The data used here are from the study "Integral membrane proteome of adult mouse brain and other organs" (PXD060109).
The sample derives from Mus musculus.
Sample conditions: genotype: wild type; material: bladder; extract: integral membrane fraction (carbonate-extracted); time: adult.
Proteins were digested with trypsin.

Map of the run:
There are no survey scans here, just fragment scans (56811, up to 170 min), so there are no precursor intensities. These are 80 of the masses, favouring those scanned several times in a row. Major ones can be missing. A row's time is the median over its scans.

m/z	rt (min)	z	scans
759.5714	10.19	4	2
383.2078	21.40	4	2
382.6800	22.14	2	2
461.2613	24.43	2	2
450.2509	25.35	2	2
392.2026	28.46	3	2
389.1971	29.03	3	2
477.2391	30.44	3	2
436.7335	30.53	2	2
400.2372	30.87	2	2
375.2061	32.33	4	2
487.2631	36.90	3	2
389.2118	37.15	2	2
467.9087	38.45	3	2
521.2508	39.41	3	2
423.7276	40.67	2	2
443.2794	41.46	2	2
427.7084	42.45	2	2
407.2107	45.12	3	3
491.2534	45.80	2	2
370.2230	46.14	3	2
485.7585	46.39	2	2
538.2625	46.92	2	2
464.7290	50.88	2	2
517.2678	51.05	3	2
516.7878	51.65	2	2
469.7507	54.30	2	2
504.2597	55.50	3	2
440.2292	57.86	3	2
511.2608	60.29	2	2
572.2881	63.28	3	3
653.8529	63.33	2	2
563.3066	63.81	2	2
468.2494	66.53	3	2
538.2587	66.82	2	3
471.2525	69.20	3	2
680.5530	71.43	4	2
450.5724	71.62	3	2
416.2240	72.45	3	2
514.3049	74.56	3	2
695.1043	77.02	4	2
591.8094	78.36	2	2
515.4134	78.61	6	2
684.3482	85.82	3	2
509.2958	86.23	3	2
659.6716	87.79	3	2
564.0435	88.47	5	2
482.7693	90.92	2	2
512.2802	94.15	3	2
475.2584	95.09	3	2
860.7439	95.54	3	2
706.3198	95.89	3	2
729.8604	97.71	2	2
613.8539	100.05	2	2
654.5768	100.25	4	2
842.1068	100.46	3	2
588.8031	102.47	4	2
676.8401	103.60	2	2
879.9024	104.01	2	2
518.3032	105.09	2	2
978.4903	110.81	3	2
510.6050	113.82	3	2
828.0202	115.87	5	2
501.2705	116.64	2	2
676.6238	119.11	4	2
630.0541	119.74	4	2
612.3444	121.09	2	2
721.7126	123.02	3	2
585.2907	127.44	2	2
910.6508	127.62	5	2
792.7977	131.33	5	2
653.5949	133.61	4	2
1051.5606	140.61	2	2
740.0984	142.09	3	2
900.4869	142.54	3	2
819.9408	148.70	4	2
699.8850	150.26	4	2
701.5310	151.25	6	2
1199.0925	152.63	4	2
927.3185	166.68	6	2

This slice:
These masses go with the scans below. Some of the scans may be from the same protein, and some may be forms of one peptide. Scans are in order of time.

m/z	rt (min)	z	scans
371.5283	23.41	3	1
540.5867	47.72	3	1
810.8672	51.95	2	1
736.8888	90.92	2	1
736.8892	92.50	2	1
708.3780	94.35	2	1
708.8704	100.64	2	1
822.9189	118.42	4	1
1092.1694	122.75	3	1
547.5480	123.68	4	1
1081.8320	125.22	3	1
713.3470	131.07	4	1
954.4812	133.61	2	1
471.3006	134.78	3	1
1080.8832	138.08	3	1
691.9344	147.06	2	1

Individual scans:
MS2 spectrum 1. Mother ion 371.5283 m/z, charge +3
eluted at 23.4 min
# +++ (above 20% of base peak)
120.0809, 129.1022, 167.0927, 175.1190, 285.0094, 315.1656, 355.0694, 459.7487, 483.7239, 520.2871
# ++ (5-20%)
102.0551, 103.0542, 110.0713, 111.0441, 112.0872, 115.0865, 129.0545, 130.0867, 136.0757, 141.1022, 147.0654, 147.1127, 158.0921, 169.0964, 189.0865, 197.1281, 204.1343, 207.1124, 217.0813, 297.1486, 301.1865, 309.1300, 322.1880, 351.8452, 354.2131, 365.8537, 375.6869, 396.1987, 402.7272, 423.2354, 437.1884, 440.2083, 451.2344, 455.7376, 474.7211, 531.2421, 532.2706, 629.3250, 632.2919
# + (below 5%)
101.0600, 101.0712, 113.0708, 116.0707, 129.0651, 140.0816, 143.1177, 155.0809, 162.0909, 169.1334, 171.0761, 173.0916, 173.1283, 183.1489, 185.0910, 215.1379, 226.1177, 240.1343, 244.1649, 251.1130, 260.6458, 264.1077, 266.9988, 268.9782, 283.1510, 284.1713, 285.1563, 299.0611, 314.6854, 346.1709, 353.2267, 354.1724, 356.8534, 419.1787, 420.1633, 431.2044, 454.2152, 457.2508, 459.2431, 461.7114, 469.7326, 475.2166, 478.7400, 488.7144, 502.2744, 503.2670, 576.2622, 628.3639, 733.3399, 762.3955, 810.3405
Fragment assignments:
175.12 y1
322.19 y2
423.24 y3
520.29 y4
260.65 y4++
402.73 y6++
459.75 y7++
309.13 b2
437.19 b3
297.15 b4++
396.20 b6++
469.73 b7++
158.09 y1-NH3
502.27 y4-H2O
451.23 y7-NH3++
419.18 b3-H2O
420.16 b3-NH3
576.26 b4-NH3
167.09 a1
365.85 precursor-NH3+++
101.07 Q immonium
110.07 H immonium
112.09 R-NH3 immonium
120.08 F immonium
Rank 1: (cam)-HNQRPTFR (0.60) / H(cam)NQRPTFR (0.25)
Source protein: Filamin-A (Flna, Q8BTM8)

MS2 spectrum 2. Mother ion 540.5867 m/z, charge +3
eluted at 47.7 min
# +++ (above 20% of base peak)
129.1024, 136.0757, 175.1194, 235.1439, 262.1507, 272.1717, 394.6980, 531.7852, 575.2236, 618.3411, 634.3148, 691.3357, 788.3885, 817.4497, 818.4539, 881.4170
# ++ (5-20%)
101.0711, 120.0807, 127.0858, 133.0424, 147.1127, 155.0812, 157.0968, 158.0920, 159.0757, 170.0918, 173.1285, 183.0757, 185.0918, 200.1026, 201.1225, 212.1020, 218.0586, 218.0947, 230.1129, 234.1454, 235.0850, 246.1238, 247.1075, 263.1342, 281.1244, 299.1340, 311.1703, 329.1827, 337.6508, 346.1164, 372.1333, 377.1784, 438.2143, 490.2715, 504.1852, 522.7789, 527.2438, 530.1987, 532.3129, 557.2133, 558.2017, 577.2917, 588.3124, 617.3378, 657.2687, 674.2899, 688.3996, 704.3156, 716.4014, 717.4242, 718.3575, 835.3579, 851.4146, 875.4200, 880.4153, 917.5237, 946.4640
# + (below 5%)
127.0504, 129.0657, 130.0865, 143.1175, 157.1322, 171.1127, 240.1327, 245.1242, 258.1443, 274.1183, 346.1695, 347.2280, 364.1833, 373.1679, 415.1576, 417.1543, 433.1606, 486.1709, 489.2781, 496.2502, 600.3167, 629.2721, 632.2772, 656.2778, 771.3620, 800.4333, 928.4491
Fragment assignments:
175.12 y1
262.15 y2
377.18 y3
577.29 y5
634.31 y6
691.34 y7
346.17 y7++
788.39 y8
394.70 y8++
875.42 y9
438.21 y9++
946.46 y10
218.06 b2
346.12 b3
504.19 b5
575.22 b6
674.29 b7
158.09 y1-NH3
245.12 y2-NH3
771.36 y8-NH3
928.45 y10-H2O
486.17 b5-H2O
557.21 b6-H2O
558.20 b6-NH3
656.28 b7-H2O
657.27 b7-NH3
133.04 a1
127.09 int PG-CO
143.12 int AV-CO
155.08 int PG
157.10 int SP-CO
159.08 int SA
171.11 int AV
173.13 int SI-CO
185.09 int SP
201.12 int SI
212.10 int PGG
230.11 int SAA
240.13 int VAS-H2O
258.14 int VAS
299.13 int SPGG
329.18 int SAAV
527.24 int PGGSID
101.07 Q immonium
Rank 1: C(cam)GQSAAVASPGGSIDSR (0.99)
Source protein: Filamin-A (Flna, Q8BTM8)
Further peaks fit a co-eluting peptide: YVTVQNTVR (2+, m/z 540.30): b3 364.18, y4 489.28, y5 617.34, y6 716.40, y7 817.45

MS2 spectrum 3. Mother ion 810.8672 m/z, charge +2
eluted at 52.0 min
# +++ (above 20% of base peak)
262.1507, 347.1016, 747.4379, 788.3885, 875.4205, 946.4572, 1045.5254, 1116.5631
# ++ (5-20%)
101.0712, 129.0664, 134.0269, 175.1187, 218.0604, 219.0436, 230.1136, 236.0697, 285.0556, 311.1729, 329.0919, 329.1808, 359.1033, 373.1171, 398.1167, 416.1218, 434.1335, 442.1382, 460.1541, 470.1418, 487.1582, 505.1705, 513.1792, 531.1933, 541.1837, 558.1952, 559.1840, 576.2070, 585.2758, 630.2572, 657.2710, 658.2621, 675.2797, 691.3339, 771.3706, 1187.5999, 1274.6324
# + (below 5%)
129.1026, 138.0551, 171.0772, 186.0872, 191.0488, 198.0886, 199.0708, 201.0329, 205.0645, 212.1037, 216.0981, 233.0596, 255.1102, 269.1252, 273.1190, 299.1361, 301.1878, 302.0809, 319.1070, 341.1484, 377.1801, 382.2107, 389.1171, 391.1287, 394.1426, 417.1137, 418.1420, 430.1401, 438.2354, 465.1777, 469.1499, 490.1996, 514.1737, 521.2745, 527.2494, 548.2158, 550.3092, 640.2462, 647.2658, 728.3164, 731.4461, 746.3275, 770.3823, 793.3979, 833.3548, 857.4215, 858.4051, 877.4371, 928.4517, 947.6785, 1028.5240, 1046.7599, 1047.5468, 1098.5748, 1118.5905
Relative to scan 2, the neutral mass is about 0.98 Da heavier. Shared peaks include scan 2's b2, y1, y2, y3, y7, y8, y9 and y10. Shifted by that mass: scan 2's b3 to 347.10, b5 to 505.17, b6 to 576.21, b7 to 675.28.
Fragment assignments:
175.12 y1
262.15 y2
377.18 y3
691.33 y7
788.39 y8
875.42 y9
946.46 y10
1045.53 y11
1116.56 y12
1187.60 y13
1274.63 y14
218.06 b2
347.10 b3
434.13 b4
505.17 b5
576.21 b6
675.28 b7
770.38 y8-H2O
928.45 y10-H2O
329.09 b3-H2O
416.12 b4-H2O
487.16 b5-H2O
558.20 b6-H2O
559.18 b6-NH3
657.27 b7-H2O
319.11 a3
548.22 a6
212.10 int PGG
230.11 int SAA
299.14 int SPGG
329.18 int SAAV
527.25 int PGGSID
Rank 1: C(cam)GQ(deam)SAAVASPGGSIDSR (0.95)
Source protein: Filamin-A (Flna, Q8BTM8)

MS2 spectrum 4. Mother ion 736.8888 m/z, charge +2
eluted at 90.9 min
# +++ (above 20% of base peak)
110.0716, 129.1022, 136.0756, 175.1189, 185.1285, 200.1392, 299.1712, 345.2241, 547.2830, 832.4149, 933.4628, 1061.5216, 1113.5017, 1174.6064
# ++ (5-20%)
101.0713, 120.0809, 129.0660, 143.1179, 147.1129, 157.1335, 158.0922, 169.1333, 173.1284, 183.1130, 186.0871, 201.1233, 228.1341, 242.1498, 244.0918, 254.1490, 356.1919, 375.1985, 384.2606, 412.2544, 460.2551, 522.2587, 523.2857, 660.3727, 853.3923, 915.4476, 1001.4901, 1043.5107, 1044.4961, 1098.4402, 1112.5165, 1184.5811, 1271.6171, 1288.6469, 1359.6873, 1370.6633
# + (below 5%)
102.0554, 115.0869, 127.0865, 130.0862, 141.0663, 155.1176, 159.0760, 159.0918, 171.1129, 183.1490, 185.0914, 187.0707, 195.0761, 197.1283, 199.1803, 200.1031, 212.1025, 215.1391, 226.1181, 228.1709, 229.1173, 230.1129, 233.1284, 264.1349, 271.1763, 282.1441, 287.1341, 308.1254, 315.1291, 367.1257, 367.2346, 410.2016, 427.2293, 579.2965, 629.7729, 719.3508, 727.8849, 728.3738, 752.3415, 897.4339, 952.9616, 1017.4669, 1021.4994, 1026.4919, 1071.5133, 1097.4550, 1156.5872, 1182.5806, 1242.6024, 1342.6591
Fragment assignments:
175.12 y1
345.22 y3
460.26 y4
547.28 y5
660.37 y6
832.41 y7
933.46 y8
1061.52 y9
1174.61 y10
1288.65 y11
1359.69 y12
185.13 b2
299.17 b3
412.25 b4
158.09 y1-NH3
915.45 y8-H2O
1043.51 y9-H2O
1044.50 y9-NH3
522.26 y9-H2O++
1156.59 y10-H2O
579.30 y10-NH3++
1271.62 y11-NH3
1342.66 y12-NH3
282.14 b3-NH3
523.29 b5-NH3
157.13 a2
271.18 a3
384.26 a4
727.88 precursor-H2O++
728.37 precursor-NH3++
143.12 int GL-CO
171.11 int GL
173.13 int LS-CO
183.11 int LS-H2O
186.09 int AN
200.14 int NL-CO
201.12 int LS
212.10 int QT-H2O
228.13 int NL
230.11 int QT
242.15 int LQ
356.19 int NLQ
427.23 int ANLQ
101.07 Q immonium
Rank 1: IANLQTD(cam)LSDGLR (0.90)
Source protein: Filamin-A (Flna, Q8BTM8)

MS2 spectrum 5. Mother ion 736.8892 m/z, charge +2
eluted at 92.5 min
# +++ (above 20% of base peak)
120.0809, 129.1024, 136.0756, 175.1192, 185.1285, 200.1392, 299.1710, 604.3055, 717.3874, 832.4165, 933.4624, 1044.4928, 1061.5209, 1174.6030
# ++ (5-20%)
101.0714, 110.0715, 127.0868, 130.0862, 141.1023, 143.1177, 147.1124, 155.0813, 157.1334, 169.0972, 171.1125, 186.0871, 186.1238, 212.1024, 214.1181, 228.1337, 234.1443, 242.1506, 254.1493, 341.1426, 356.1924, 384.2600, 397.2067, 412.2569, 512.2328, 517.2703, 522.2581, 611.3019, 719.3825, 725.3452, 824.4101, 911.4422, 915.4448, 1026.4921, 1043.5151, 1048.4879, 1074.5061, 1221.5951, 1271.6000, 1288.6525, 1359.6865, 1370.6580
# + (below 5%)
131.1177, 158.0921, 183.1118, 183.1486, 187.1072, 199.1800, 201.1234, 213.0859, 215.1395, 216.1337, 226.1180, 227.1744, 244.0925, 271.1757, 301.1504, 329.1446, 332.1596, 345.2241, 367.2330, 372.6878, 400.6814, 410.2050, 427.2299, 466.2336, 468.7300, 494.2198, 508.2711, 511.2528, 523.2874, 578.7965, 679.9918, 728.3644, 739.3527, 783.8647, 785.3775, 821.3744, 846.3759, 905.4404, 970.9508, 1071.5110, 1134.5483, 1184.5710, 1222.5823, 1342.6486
Same precursor as scan 4, but 2 min later. A modification may sit on another residue here, which would move the fragments between the two sites. Shared peaks include that scan's y1, y3, y7, y8, y9, y10, y11 and y12.
Fragment assignments:
175.12 y1
345.22 y3
517.27 y4
604.31 y5
717.39 y6
832.42 y7
933.46 y8
1061.52 y9
1174.60 y10
1288.65 y11
1359.69 y12
185.13 b2
299.17 b3
412.26 b4
158.09 y1-NH3
915.44 y8-H2O
1043.52 y9-H2O
1044.49 y9-NH3
522.26 y9-H2O++
578.80 y10-H2O++
1342.65 y12-NH3
523.29 b5-NH3
157.13 a2
271.18 a3
384.26 a4
143.12 int GL-CO
171.11 int GL
183.11 int LS-H2O
186.09 int AN
200.14 int NL-CO
201.12 int LS
228.13 int NL
242.15 int LQ
356.19 int NLQ
427.23 int ANLQ
101.07 Q immonium
Rank 1: IANLQTDLSD(cam)GLR (0.75)
Source protein: Filamin-A (Flna, Q8BTM8), if the peptide is right

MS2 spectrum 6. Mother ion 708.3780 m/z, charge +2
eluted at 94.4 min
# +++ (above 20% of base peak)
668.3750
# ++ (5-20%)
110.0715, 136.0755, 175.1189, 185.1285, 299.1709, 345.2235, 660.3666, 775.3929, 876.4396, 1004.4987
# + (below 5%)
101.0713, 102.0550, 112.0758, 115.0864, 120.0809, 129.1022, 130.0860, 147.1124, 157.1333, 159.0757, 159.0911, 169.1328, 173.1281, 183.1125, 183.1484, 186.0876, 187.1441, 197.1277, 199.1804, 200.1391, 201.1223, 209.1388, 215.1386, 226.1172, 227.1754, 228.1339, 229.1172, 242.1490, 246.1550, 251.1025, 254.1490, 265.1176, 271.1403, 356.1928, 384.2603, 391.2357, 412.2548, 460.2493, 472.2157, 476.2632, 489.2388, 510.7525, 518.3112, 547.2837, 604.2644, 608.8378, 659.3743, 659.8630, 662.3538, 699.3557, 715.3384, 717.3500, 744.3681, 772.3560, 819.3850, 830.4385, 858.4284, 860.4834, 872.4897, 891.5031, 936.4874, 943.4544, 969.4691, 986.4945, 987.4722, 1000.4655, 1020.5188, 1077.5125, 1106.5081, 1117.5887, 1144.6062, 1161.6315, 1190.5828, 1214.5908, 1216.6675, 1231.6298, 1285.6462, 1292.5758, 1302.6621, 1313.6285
Relative to scan 4, this peptide measures about 57.02 Da lighter. Shared peaks include that scan's b2, b3, b4, y1, y3, y4, y5 and y6. Moved by the same mass: scan 4's y7 to 775.39, y8 to 876.44, y9 to 1004.50, y10 to 1117.59, y11 to 1231.63.
Fragment assignments:
175.12 y1
345.22 y3
460.25 y4
547.28 y5
660.37 y6
775.39 y7
876.44 y8
1004.50 y9
1117.59 y10
1231.63 y11
1302.66 y12
185.13 b2
299.17 b3
412.25 b4
858.43 y8-H2O
986.49 y9-H2O
987.47 y9-NH3
1214.59 y11-NH3
1285.65 y12-NH3
157.13 a2
384.26 a4
356.19 int NLQ
101.07 Q immonium
Rank 1: IANLQTDLSDGLR (0.99)
Source protein: Filamin-A (Flna, Q8BTM8)

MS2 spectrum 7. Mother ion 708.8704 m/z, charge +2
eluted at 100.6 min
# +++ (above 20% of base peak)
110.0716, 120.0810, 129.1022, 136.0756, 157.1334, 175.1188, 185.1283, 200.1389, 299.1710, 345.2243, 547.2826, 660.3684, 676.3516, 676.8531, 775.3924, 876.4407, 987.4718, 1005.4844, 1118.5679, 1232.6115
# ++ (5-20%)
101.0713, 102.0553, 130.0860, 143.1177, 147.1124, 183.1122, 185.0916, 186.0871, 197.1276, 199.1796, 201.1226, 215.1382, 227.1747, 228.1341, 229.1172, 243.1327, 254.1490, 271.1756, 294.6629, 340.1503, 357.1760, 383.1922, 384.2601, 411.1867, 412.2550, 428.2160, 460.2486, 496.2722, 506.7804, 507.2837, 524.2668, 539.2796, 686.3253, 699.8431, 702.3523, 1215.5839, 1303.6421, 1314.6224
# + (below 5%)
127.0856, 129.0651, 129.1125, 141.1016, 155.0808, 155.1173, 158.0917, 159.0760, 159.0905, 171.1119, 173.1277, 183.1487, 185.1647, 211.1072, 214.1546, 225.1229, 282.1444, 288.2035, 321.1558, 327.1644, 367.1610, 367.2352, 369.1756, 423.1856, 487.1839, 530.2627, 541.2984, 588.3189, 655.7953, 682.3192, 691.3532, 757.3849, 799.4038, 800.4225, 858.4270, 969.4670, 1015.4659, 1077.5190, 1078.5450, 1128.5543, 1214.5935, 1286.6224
Relative to scan 6, this peptide measures about 0.98 Da heavier. Recurring here: scan 6's b4, y1, y3, y4, y5, y6, y7 and y8. Shifted by that mass: scan 6's y9 to 1005.48, y10 to 1118.57, y11 to 1232.61, y12 to 1303.64.
Fragment assignments:
175.12 y1
288.20 y2
345.22 y3
460.25 y4
547.28 y5
660.37 y6
775.39 y7
876.44 y8
1005.48 y9
1118.57 y10
1232.61 y11
1303.64 y12
185.13 b2
299.17 b3
412.26 b4
541.30 b5
158.09 y1-NH3
858.43 y8-H2O
987.47 y9-H2O
1214.59 y11-H2O
1215.58 y11-NH3
1286.62 y12-NH3
282.14 b3-NH3
524.27 b5-NH3
157.13 a2
271.18 a3
384.26 a4
143.12 int GL-CO
171.11 int GL
173.13 int LS-CO
183.11 int LS-H2O
186.09 int AN
200.14 int NL-CO
201.12 int LS
215.14 int LQ(deam)-CO
228.13 int NL
229.12 int DL
243.13 int LQ(deam)
357.18 int NLQ(deam)
428.22 int ANLQ(deam)
129.11 R immonium
Rank 1: IANLQ(deam)TDLSDGLR (0.99)
Source protein: Filamin-A (Flna, Q8BTM8)

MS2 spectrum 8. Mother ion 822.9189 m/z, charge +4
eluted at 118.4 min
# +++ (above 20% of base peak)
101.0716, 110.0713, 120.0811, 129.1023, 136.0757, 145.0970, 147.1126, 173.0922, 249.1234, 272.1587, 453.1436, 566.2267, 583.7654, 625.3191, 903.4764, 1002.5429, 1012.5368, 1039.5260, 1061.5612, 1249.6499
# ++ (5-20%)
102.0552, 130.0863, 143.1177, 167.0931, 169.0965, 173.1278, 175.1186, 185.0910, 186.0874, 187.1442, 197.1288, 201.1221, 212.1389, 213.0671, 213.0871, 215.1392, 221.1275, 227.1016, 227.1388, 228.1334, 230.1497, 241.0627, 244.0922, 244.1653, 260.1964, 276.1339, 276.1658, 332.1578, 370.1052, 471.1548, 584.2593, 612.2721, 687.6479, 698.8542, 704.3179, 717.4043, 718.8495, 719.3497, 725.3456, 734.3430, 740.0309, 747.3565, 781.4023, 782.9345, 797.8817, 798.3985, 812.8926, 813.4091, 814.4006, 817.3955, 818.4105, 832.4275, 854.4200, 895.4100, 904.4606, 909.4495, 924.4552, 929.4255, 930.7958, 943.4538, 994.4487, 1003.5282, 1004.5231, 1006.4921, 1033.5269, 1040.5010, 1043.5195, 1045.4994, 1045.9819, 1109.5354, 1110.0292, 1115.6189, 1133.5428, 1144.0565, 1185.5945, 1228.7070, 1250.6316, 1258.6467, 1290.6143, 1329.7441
Fragment assignments:
147.11 y1
260.20 y2
187.14 y3++
244.17 y4++
717.40 y6
832.43 y7
903.48 y8
1002.54 y9
1115.62 y10
1228.71 y11
1329.74 y12
1012.54 y18++
1006.49 y26+++
1039.53 y27+++
173.09 b2
272.16 b3
583.77 b10++
687.65 b18+++
725.35 b19+++
1144.06 b20++
129.10 y1-H2O
130.09 y1-NH3
1003.53 y18-H2O++
145.10 a2
818.41 precursor-H2O++++
101.07 Q immonium
102.06 E immonium
110.07 H immonium
136.08 Y immonium
Rank 1: TAVIDHHNYDVSDLGQH(cam)TLIVADTENLLK (0.45) / TAVIDHHNYDVSD(cam)LGQHTLIVADTENLLK (0.15)
Source protein: Dolichyl-diphosphooligosaccharide--protein glycosyltransferase 48 kDa subunit (Ddost, O54734), if the peptide is right

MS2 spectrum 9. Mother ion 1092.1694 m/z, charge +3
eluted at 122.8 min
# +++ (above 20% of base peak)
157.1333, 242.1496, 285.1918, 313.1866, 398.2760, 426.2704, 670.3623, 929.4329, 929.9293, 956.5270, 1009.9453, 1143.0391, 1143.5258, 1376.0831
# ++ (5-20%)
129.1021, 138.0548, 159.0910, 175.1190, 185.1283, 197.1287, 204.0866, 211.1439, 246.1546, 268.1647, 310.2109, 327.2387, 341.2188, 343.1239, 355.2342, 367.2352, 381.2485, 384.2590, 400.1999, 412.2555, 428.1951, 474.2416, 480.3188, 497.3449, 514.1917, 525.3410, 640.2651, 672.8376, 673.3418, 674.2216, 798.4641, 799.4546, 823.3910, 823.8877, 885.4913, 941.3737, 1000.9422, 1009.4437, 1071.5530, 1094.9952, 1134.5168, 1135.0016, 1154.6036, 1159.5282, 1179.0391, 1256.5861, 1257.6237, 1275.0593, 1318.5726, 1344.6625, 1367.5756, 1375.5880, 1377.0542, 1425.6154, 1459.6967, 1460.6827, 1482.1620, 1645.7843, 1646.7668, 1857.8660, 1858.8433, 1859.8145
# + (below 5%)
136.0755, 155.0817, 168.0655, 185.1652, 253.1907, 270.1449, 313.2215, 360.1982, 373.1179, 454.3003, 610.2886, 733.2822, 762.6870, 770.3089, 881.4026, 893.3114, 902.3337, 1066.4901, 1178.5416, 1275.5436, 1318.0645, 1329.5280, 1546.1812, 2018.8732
Fragment assignments: nothing assigned
Rank 1: unassigned

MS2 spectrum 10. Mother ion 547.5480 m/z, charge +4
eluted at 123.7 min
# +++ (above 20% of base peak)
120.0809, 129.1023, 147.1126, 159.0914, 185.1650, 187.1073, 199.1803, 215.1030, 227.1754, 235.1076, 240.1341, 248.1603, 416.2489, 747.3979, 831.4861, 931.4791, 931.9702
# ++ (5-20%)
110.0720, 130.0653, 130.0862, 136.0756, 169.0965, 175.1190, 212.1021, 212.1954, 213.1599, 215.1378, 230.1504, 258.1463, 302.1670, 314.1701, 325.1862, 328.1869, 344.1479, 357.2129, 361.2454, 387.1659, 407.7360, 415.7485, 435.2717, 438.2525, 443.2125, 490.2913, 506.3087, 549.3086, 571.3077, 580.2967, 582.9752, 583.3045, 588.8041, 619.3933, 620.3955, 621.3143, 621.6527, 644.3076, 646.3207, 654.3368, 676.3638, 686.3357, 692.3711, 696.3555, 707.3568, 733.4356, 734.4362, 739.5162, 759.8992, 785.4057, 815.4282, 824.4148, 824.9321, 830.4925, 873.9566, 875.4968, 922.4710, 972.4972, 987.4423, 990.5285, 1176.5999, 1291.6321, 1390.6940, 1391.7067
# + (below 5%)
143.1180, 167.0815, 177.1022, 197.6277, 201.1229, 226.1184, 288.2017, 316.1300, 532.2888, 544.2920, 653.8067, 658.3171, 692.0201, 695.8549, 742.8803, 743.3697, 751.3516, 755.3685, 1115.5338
Fragment assignments:
147.11 y1
248.16 y2
361.25 y3
490.29 y4
676.36 y5
747.40 y6
875.50 y7
438.25 y7++
990.53 y8
1176.60 y9
588.80 y9++
1291.63 y10
646.32 y10++
1390.69 y11
695.85 y11++
759.90 y12++
824.41 y13++
873.96 y14++
582.98 y14+++
931.48 y15++
621.31 y15+++
654.34 y16+++
692.02 y17+++
227.18 b2
129.10 y1-H2O
130.09 y1-NH3
230.15 y2-H2O
972.50 y8-H2O
580.30 y9-NH3++
815.43 y13-H2O++
922.47 y15-H2O++
199.18 a2
314.17 int VDV
328.19 int LVD
344.15 int DVE
357.21 int VEK
387.17 int AWE
443.21 int VDVE
159.09 W immonium
583.30 y14+++ isotope
621.65 y15+++ isotope
696.36 y11++ isotope
1391.71 y11 isotope
Rank 1: ILVDVEKVDWDKAWEITK (0.99)
Source protein: Glycogen phosphorylase, brain form (Pygb, Q8CI94)
Further peaks fit a co-eluting peptide: DFPNLAFIR (2+, m/z 546.80): y1 175.12, y2 288.20, y3 435.27, y4 506.31, y5 619.39, b6 658.32, y6 733.44, y7 830.49

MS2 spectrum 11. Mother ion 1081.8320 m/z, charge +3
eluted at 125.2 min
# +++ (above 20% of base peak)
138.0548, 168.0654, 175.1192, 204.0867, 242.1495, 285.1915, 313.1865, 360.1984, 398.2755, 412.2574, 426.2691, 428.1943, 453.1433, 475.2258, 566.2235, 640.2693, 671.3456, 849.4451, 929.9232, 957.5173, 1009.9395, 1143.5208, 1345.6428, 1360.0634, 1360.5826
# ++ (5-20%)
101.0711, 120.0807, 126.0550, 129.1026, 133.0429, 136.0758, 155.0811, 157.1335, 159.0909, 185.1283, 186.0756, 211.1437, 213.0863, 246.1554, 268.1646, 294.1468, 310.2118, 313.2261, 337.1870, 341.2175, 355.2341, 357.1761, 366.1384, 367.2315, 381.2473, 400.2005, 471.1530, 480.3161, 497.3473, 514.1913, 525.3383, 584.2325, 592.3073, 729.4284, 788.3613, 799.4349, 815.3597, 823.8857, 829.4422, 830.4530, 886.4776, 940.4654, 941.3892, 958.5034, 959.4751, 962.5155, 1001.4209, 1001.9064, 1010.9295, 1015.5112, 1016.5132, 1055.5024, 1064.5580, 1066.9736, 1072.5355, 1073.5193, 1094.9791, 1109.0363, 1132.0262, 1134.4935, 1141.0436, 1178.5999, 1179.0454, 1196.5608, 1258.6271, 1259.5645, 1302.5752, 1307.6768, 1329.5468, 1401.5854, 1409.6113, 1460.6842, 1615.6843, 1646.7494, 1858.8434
Fragment assignments:
175.12 y1
246.16 y2
360.20 y3
475.23 y4
671.35 y6
799.43 y7
886.48 y8
957.52 y9
1072.54 y10
1258.63 y11
1345.64 y12
1460.68 y13
1646.75 y14
823.89 y14++
1858.84 y16
929.92 y16++
1009.94 y17++
1094.98 y19++
1143.52 y20++
1179.05 y21++
1302.58 y23++
1360.06 y24++
1409.61 y25++
185.13 b2
242.15 b3
313.19 b4
426.27 b5
525.34 b6
1055.50 b11
815.36 y14-NH3++
1001.42 y17-NH3++
1134.49 y20-H2O++
940.47 b10-H2O
157.13 a2
285.19 a4
398.28 a5
497.35 a6
155.08 int PG
213.09 int PD
268.16 int PGL
341.22 int GALV
355.23 int LGAL
412.26 int SKPV
428.19 int PGLC(cam)
514.19 int PDWD
133.04 C(cam) immonium
159.09 W immonium
Rank 1: ALGALVDSC(cam)APGLC(cam)PDWDSWDASKPVN(deam)NAR (0.95)
Source protein: Filamin-A (Flna, Q8BTM8)

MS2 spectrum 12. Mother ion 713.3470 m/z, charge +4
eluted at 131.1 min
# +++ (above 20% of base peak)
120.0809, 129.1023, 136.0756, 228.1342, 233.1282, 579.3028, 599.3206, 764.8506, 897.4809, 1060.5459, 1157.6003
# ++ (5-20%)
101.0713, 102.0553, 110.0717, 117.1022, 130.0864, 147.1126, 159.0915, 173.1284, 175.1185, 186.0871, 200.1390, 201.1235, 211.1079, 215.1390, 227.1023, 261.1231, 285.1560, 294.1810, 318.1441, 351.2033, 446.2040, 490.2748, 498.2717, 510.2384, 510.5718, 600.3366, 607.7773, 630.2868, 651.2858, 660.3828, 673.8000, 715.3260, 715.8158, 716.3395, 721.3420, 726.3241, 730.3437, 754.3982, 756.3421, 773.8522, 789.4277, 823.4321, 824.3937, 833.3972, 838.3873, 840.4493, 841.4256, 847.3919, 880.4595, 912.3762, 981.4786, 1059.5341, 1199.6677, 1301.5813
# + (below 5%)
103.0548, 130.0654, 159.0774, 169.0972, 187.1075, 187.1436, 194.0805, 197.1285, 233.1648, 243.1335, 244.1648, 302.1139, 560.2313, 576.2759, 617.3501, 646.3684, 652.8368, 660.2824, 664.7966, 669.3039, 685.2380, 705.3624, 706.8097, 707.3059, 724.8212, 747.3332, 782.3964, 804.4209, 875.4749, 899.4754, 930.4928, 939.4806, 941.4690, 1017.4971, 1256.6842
Fragment assignments:
147.11 y1
294.18 y2
351.20 y3
498.27 y4
599.32 y5
897.48 y8
1060.55 y9
1157.60 y10
579.30 y10++
652.84 y11++
228.13 b2
285.16 b3
630.29 b12++
673.80 b13++
730.34 b14++
773.85 b15++
847.39 b16++
129.10 y1-H2O
130.09 y1-NH3
823.43 y7-NH3
880.46 y8-NH3
211.11 b2-NH3
664.80 b13-H2O++
721.34 b14-H2O++
764.85 b15-H2O++
838.39 b16-H2O++
200.14 a2
159.08 int GT
173.13 int LS-CO
186.09 int QG
187.14 int LT-CO
197.13 int LT-H2O
201.12 int LS
215.14 int LT
233.13 int PY-CO
261.12 int PY
318.14 int PYG
446.20 int PYGQ
101.07 Q immonium
110.07 H immonium
120.08 F immonium
136.08 Y immonium
Rank 1: VQGGC(cam)DGTHPHLSLSFPYGQLTFGFK (0.99)
Source protein: Macrosialin (Cd68, P31996)

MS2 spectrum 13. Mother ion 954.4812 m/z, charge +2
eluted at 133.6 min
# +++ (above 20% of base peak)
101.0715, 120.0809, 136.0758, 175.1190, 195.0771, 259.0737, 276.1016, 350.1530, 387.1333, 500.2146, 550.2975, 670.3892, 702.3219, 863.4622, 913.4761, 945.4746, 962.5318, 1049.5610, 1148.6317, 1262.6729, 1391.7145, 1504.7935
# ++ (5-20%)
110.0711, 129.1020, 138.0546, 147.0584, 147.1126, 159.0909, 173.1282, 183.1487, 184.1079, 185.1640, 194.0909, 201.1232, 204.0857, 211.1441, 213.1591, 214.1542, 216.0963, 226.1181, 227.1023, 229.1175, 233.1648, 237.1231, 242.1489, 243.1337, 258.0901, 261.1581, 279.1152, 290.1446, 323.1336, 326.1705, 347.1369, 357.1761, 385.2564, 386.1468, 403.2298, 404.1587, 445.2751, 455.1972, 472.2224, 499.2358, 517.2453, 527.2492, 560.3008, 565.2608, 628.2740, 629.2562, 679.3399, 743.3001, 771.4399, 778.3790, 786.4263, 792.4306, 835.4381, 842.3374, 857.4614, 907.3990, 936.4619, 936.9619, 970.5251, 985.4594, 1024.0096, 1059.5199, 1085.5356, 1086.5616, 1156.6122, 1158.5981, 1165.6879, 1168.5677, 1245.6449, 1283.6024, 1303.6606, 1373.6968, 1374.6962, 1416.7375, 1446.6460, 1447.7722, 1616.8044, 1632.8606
Fragment assignments:
175.12 y1
290.14 y2
403.23 y3
550.30 y4
679.34 y5
792.43 y6
863.46 y7
962.53 y8
1049.56 y9
1148.63 y10
1262.67 y11
1391.71 y12
1504.79 y13
1632.86 y14
276.10 b2
404.16 b3
517.25 b4
1245.64 y11-NH3
1373.70 y12-H2O
1374.70 y12-NH3
258.09 b2-H2O
259.07 b2-NH3
386.15 b3-H2O
387.13 b3-NH3
499.24 b4-H2O
500.21 b4-NH3
628.27 b5-H2O
629.26 b5-NH3
743.30 b6-NH3
101.07 a1
945.47 precursor-H2O++
201.12 int LD-CO
214.15 int QL-CO
229.12 int LD
233.16 int FL-CO
242.15 int QL
243.13 int LE
261.16 int FL
357.18 int LEN
120.08 F immonium
Rank 1: QM(ox)QLENVSVALEFLDR (0.99)
Source protein: Filamin-A (Flna, Q8BTM8)

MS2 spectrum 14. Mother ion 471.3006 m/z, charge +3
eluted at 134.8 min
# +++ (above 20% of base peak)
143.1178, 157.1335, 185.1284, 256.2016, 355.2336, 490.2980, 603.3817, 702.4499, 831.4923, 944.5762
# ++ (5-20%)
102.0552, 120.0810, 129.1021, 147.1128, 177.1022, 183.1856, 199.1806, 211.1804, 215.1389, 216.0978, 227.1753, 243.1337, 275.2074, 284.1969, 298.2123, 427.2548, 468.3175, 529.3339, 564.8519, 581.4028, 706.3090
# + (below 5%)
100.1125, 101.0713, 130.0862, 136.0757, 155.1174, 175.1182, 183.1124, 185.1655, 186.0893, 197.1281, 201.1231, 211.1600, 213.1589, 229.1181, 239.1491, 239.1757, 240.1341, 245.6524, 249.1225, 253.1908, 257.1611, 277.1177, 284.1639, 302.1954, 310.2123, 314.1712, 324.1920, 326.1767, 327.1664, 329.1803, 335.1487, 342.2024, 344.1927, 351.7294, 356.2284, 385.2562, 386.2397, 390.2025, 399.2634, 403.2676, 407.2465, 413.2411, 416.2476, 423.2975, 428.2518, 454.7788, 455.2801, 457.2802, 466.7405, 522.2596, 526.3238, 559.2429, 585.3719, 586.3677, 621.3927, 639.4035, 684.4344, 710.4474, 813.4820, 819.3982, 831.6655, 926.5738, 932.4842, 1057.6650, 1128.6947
Fragment assignments:
147.11 y1
275.21 y2
403.27 y3
490.30 y4
245.65 y4++
603.38 y5
302.20 y5++
702.45 y6
351.73 y6++
831.49 y7
416.25 y7++
944.58 y8
1057.67 y9
529.33 y9++
1128.69 y10
564.85 y10++
621.39 y11++
284.20 b2
355.23 b3
468.32 b4
581.40 b5
710.45 b6
129.10 y1-H2O
130.09 y1-NH3
385.26 y3-H2O
386.24 y3-NH3
585.37 y5-H2O
684.43 y6-H2O
813.48 y7-H2O
407.25 y7-H2O++
926.57 y8-H2O
143.12 a1
256.20 a2
157.13 int IA-CO
183.11 int LS-H2O
185.13 int IA
185.17 int VL-CO
199.18 int LL-CO
201.12 int LS
213.16 int VL
215.14 int LE-CO
216.10 int SQ
227.18 int LL
229.12 int EV
243.13 int LE
257.16 int QK
298.21 int IAL
324.19 int LEV-H2O
329.18 int LSQ
342.20 int LEV
344.19 int SQK
427.25 int ALLE
428.25 int VLSQ
101.07 Q immonium
102.06 E immonium
Rank 1: (cam)-LIALLEVLSQKK (0.90)
Source protein: Filamin-A (Flna, Q8BTM8)

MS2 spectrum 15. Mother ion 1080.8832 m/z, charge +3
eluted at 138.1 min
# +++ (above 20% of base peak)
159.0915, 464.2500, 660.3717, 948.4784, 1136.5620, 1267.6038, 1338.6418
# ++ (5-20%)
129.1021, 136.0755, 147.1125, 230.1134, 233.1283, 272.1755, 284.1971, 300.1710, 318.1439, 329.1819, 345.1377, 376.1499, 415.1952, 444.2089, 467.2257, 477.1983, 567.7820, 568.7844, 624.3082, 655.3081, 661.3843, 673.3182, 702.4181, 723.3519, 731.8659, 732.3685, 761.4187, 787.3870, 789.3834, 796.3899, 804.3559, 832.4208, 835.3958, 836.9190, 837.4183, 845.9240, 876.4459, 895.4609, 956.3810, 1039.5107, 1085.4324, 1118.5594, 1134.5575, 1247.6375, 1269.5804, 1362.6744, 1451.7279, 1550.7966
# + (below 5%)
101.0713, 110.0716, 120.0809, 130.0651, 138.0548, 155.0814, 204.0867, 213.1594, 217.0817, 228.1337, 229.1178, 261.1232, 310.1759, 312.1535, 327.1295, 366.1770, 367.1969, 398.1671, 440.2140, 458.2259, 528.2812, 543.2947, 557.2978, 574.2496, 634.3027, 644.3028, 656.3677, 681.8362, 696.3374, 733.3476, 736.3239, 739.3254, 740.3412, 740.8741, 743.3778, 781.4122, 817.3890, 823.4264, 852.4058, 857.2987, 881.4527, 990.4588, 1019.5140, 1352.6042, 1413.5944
Fragment assignments:
147.11 y1
310.18 y2
367.20 y3
464.25 y4
660.37 y6
761.42 y7
876.45 y8
1039.51 y9
1136.56 y10
568.78 y10++
1267.60 y11
634.30 y11++
1338.64 y12
1451.73 y13
1550.80 y14
229.12 b2
366.18 b3
467.23 b4
736.32 b7
835.40 b8
948.48 b9
1134.56 b10
567.78 b10++
1247.64 b11
1362.67 b12
681.84 b12++
732.37 b13++
796.39 b14++
845.92 b15++
895.46 b16++
129.10 y1-H2O
1118.56 y10-H2O
817.39 b8-H2O
723.35 b13-H2O++
787.39 b14-H2O++
836.92 b15-H2O++
837.42 b15-NH3++
155.08 int PG
213.16 int VL
217.08 int DT
228.13 int QV
230.11 int TQ
233.13 int PY-CO
261.12 int PY
272.18 int LW-CO
284.20 int VLA
300.17 int LW
318.14 int PGY
327.13 int DTQ-H2O
329.18 int TQV
345.14 int DTQ
376.15 int PYD
415.20 int WLD
444.21 int DTQV
458.23 int LDTQ
477.20 int PYDT
528.28 int LWLD
574.25 int PYDTP
673.32 int PYDTPV
101.07 Q immonium
110.07 H immonium
136.08 Y immonium
159.09 W immonium
Rank 1: VEHTPDGVLWLDTQVVLAMPYDTPVPGYK (0.99)
Source protein: Glycogen phosphorylase, brain form (Pygb, Q8CI94)

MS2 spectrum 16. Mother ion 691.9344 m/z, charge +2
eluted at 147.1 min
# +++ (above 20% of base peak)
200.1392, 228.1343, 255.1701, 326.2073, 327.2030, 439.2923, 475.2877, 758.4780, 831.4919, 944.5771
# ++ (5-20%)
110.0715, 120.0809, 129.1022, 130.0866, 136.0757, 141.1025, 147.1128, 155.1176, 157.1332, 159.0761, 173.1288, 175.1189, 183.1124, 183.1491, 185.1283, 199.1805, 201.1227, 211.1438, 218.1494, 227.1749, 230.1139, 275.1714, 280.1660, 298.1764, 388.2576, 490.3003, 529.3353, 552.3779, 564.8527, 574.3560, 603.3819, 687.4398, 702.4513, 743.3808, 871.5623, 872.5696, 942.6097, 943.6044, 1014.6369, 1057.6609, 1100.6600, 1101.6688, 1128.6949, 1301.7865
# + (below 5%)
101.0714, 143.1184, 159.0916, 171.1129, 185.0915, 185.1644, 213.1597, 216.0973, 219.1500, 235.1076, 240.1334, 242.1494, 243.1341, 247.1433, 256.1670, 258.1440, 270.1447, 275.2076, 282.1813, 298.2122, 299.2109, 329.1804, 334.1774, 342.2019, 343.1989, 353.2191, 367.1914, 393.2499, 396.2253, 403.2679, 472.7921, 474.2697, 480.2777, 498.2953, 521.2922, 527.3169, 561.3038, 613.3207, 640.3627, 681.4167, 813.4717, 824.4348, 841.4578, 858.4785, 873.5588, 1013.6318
Compared with scan 14, this peptide measures about 29.03 Da lighter. Recurring here: scan 14's y5, y6, y7, y8, y9, y9++, y10 and y10++. Moved by the same mass: scan 14's b2 to 255.17, b3 to 326.21, b4 to 439.29, b5 to 552.38, b6 to 681.42.
Fragment assignments:
147.11 y1
275.21 y2
403.27 y3
490.30 y4
603.38 y5
702.45 y6
831.49 y7
944.58 y8
472.79 y8++
1057.66 y9
529.34 y9++
1128.69 y10
564.85 y10++
255.17 b2
326.21 b3
439.29 b4
552.38 b5
681.42 b6
129.10 y1-H2O
130.09 y1-NH3
227.17 a2
298.21 a3
329.18 int LSQ
342.20 int LEV
101.07 Q immonium
Rank 1: (fo)-LIALLEVLSQKK (0.85)
Source protein: Filamin-A (Flna, Q8BTM8)

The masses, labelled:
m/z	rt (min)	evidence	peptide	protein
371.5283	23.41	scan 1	(cam)-HNQRPTFR (site uncertain)	Flna
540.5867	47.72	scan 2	C(cam)GQSAAVASPGGSIDSR	Flna
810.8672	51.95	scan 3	C(cam)GQ(deam)SAAVASPGGSIDSR	Flna
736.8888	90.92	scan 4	IANLQTD(cam)LSDGLR	Flna
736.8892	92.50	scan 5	IANLQTDLSD(cam)GLR (uncertain)	Flna, if the peptide is right
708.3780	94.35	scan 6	IANLQTDLSDGLR	Flna
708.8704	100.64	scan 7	IANLQ(deam)TDLSDGLR	Flna
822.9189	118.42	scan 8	TAVIDHHNYDVSDLGQH(cam)TLIVADTENLLK (only a guess)	Ddost, if the peptide is right
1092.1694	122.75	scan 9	unlabelled	-
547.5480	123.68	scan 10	ILVDVEKVDWDKAWEITK	Pygb
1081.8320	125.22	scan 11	ALGALVDSC(cam)APGLC(cam)PDWDSWDASKPVN(deam)NAR	Flna
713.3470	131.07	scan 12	VQGGC(cam)DGTHPHLSLSFPYGQLTFGFK	Cd68
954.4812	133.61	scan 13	QM(ox)QLENVSVALEFLDR	Flna
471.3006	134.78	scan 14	(cam)-LIALLEVLSQKK	Flna
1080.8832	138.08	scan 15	VEHTPDGVLWLDTQVVLAMPYDTPVPGYK	Pygb
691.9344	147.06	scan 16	(fo)-LIALLEVLSQKK	Flna

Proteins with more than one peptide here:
- Scans 1, 2, 3, 4, 6, 7, 11, 13, 14 and 16: 6 peptides of Filamin-A (Flna, Q8BTM8). These scans cover residues 8-24, 64-88, 93-116 and 197-226 of its 2647 residues. Scan 5 may belong here too.
- Scans 10 and 15: 2 peptides of Glycogen phosphorylase, brain form (Pygb, Q8CI94). These scans cover residues 207-235 and 353-370 of its 843 residues.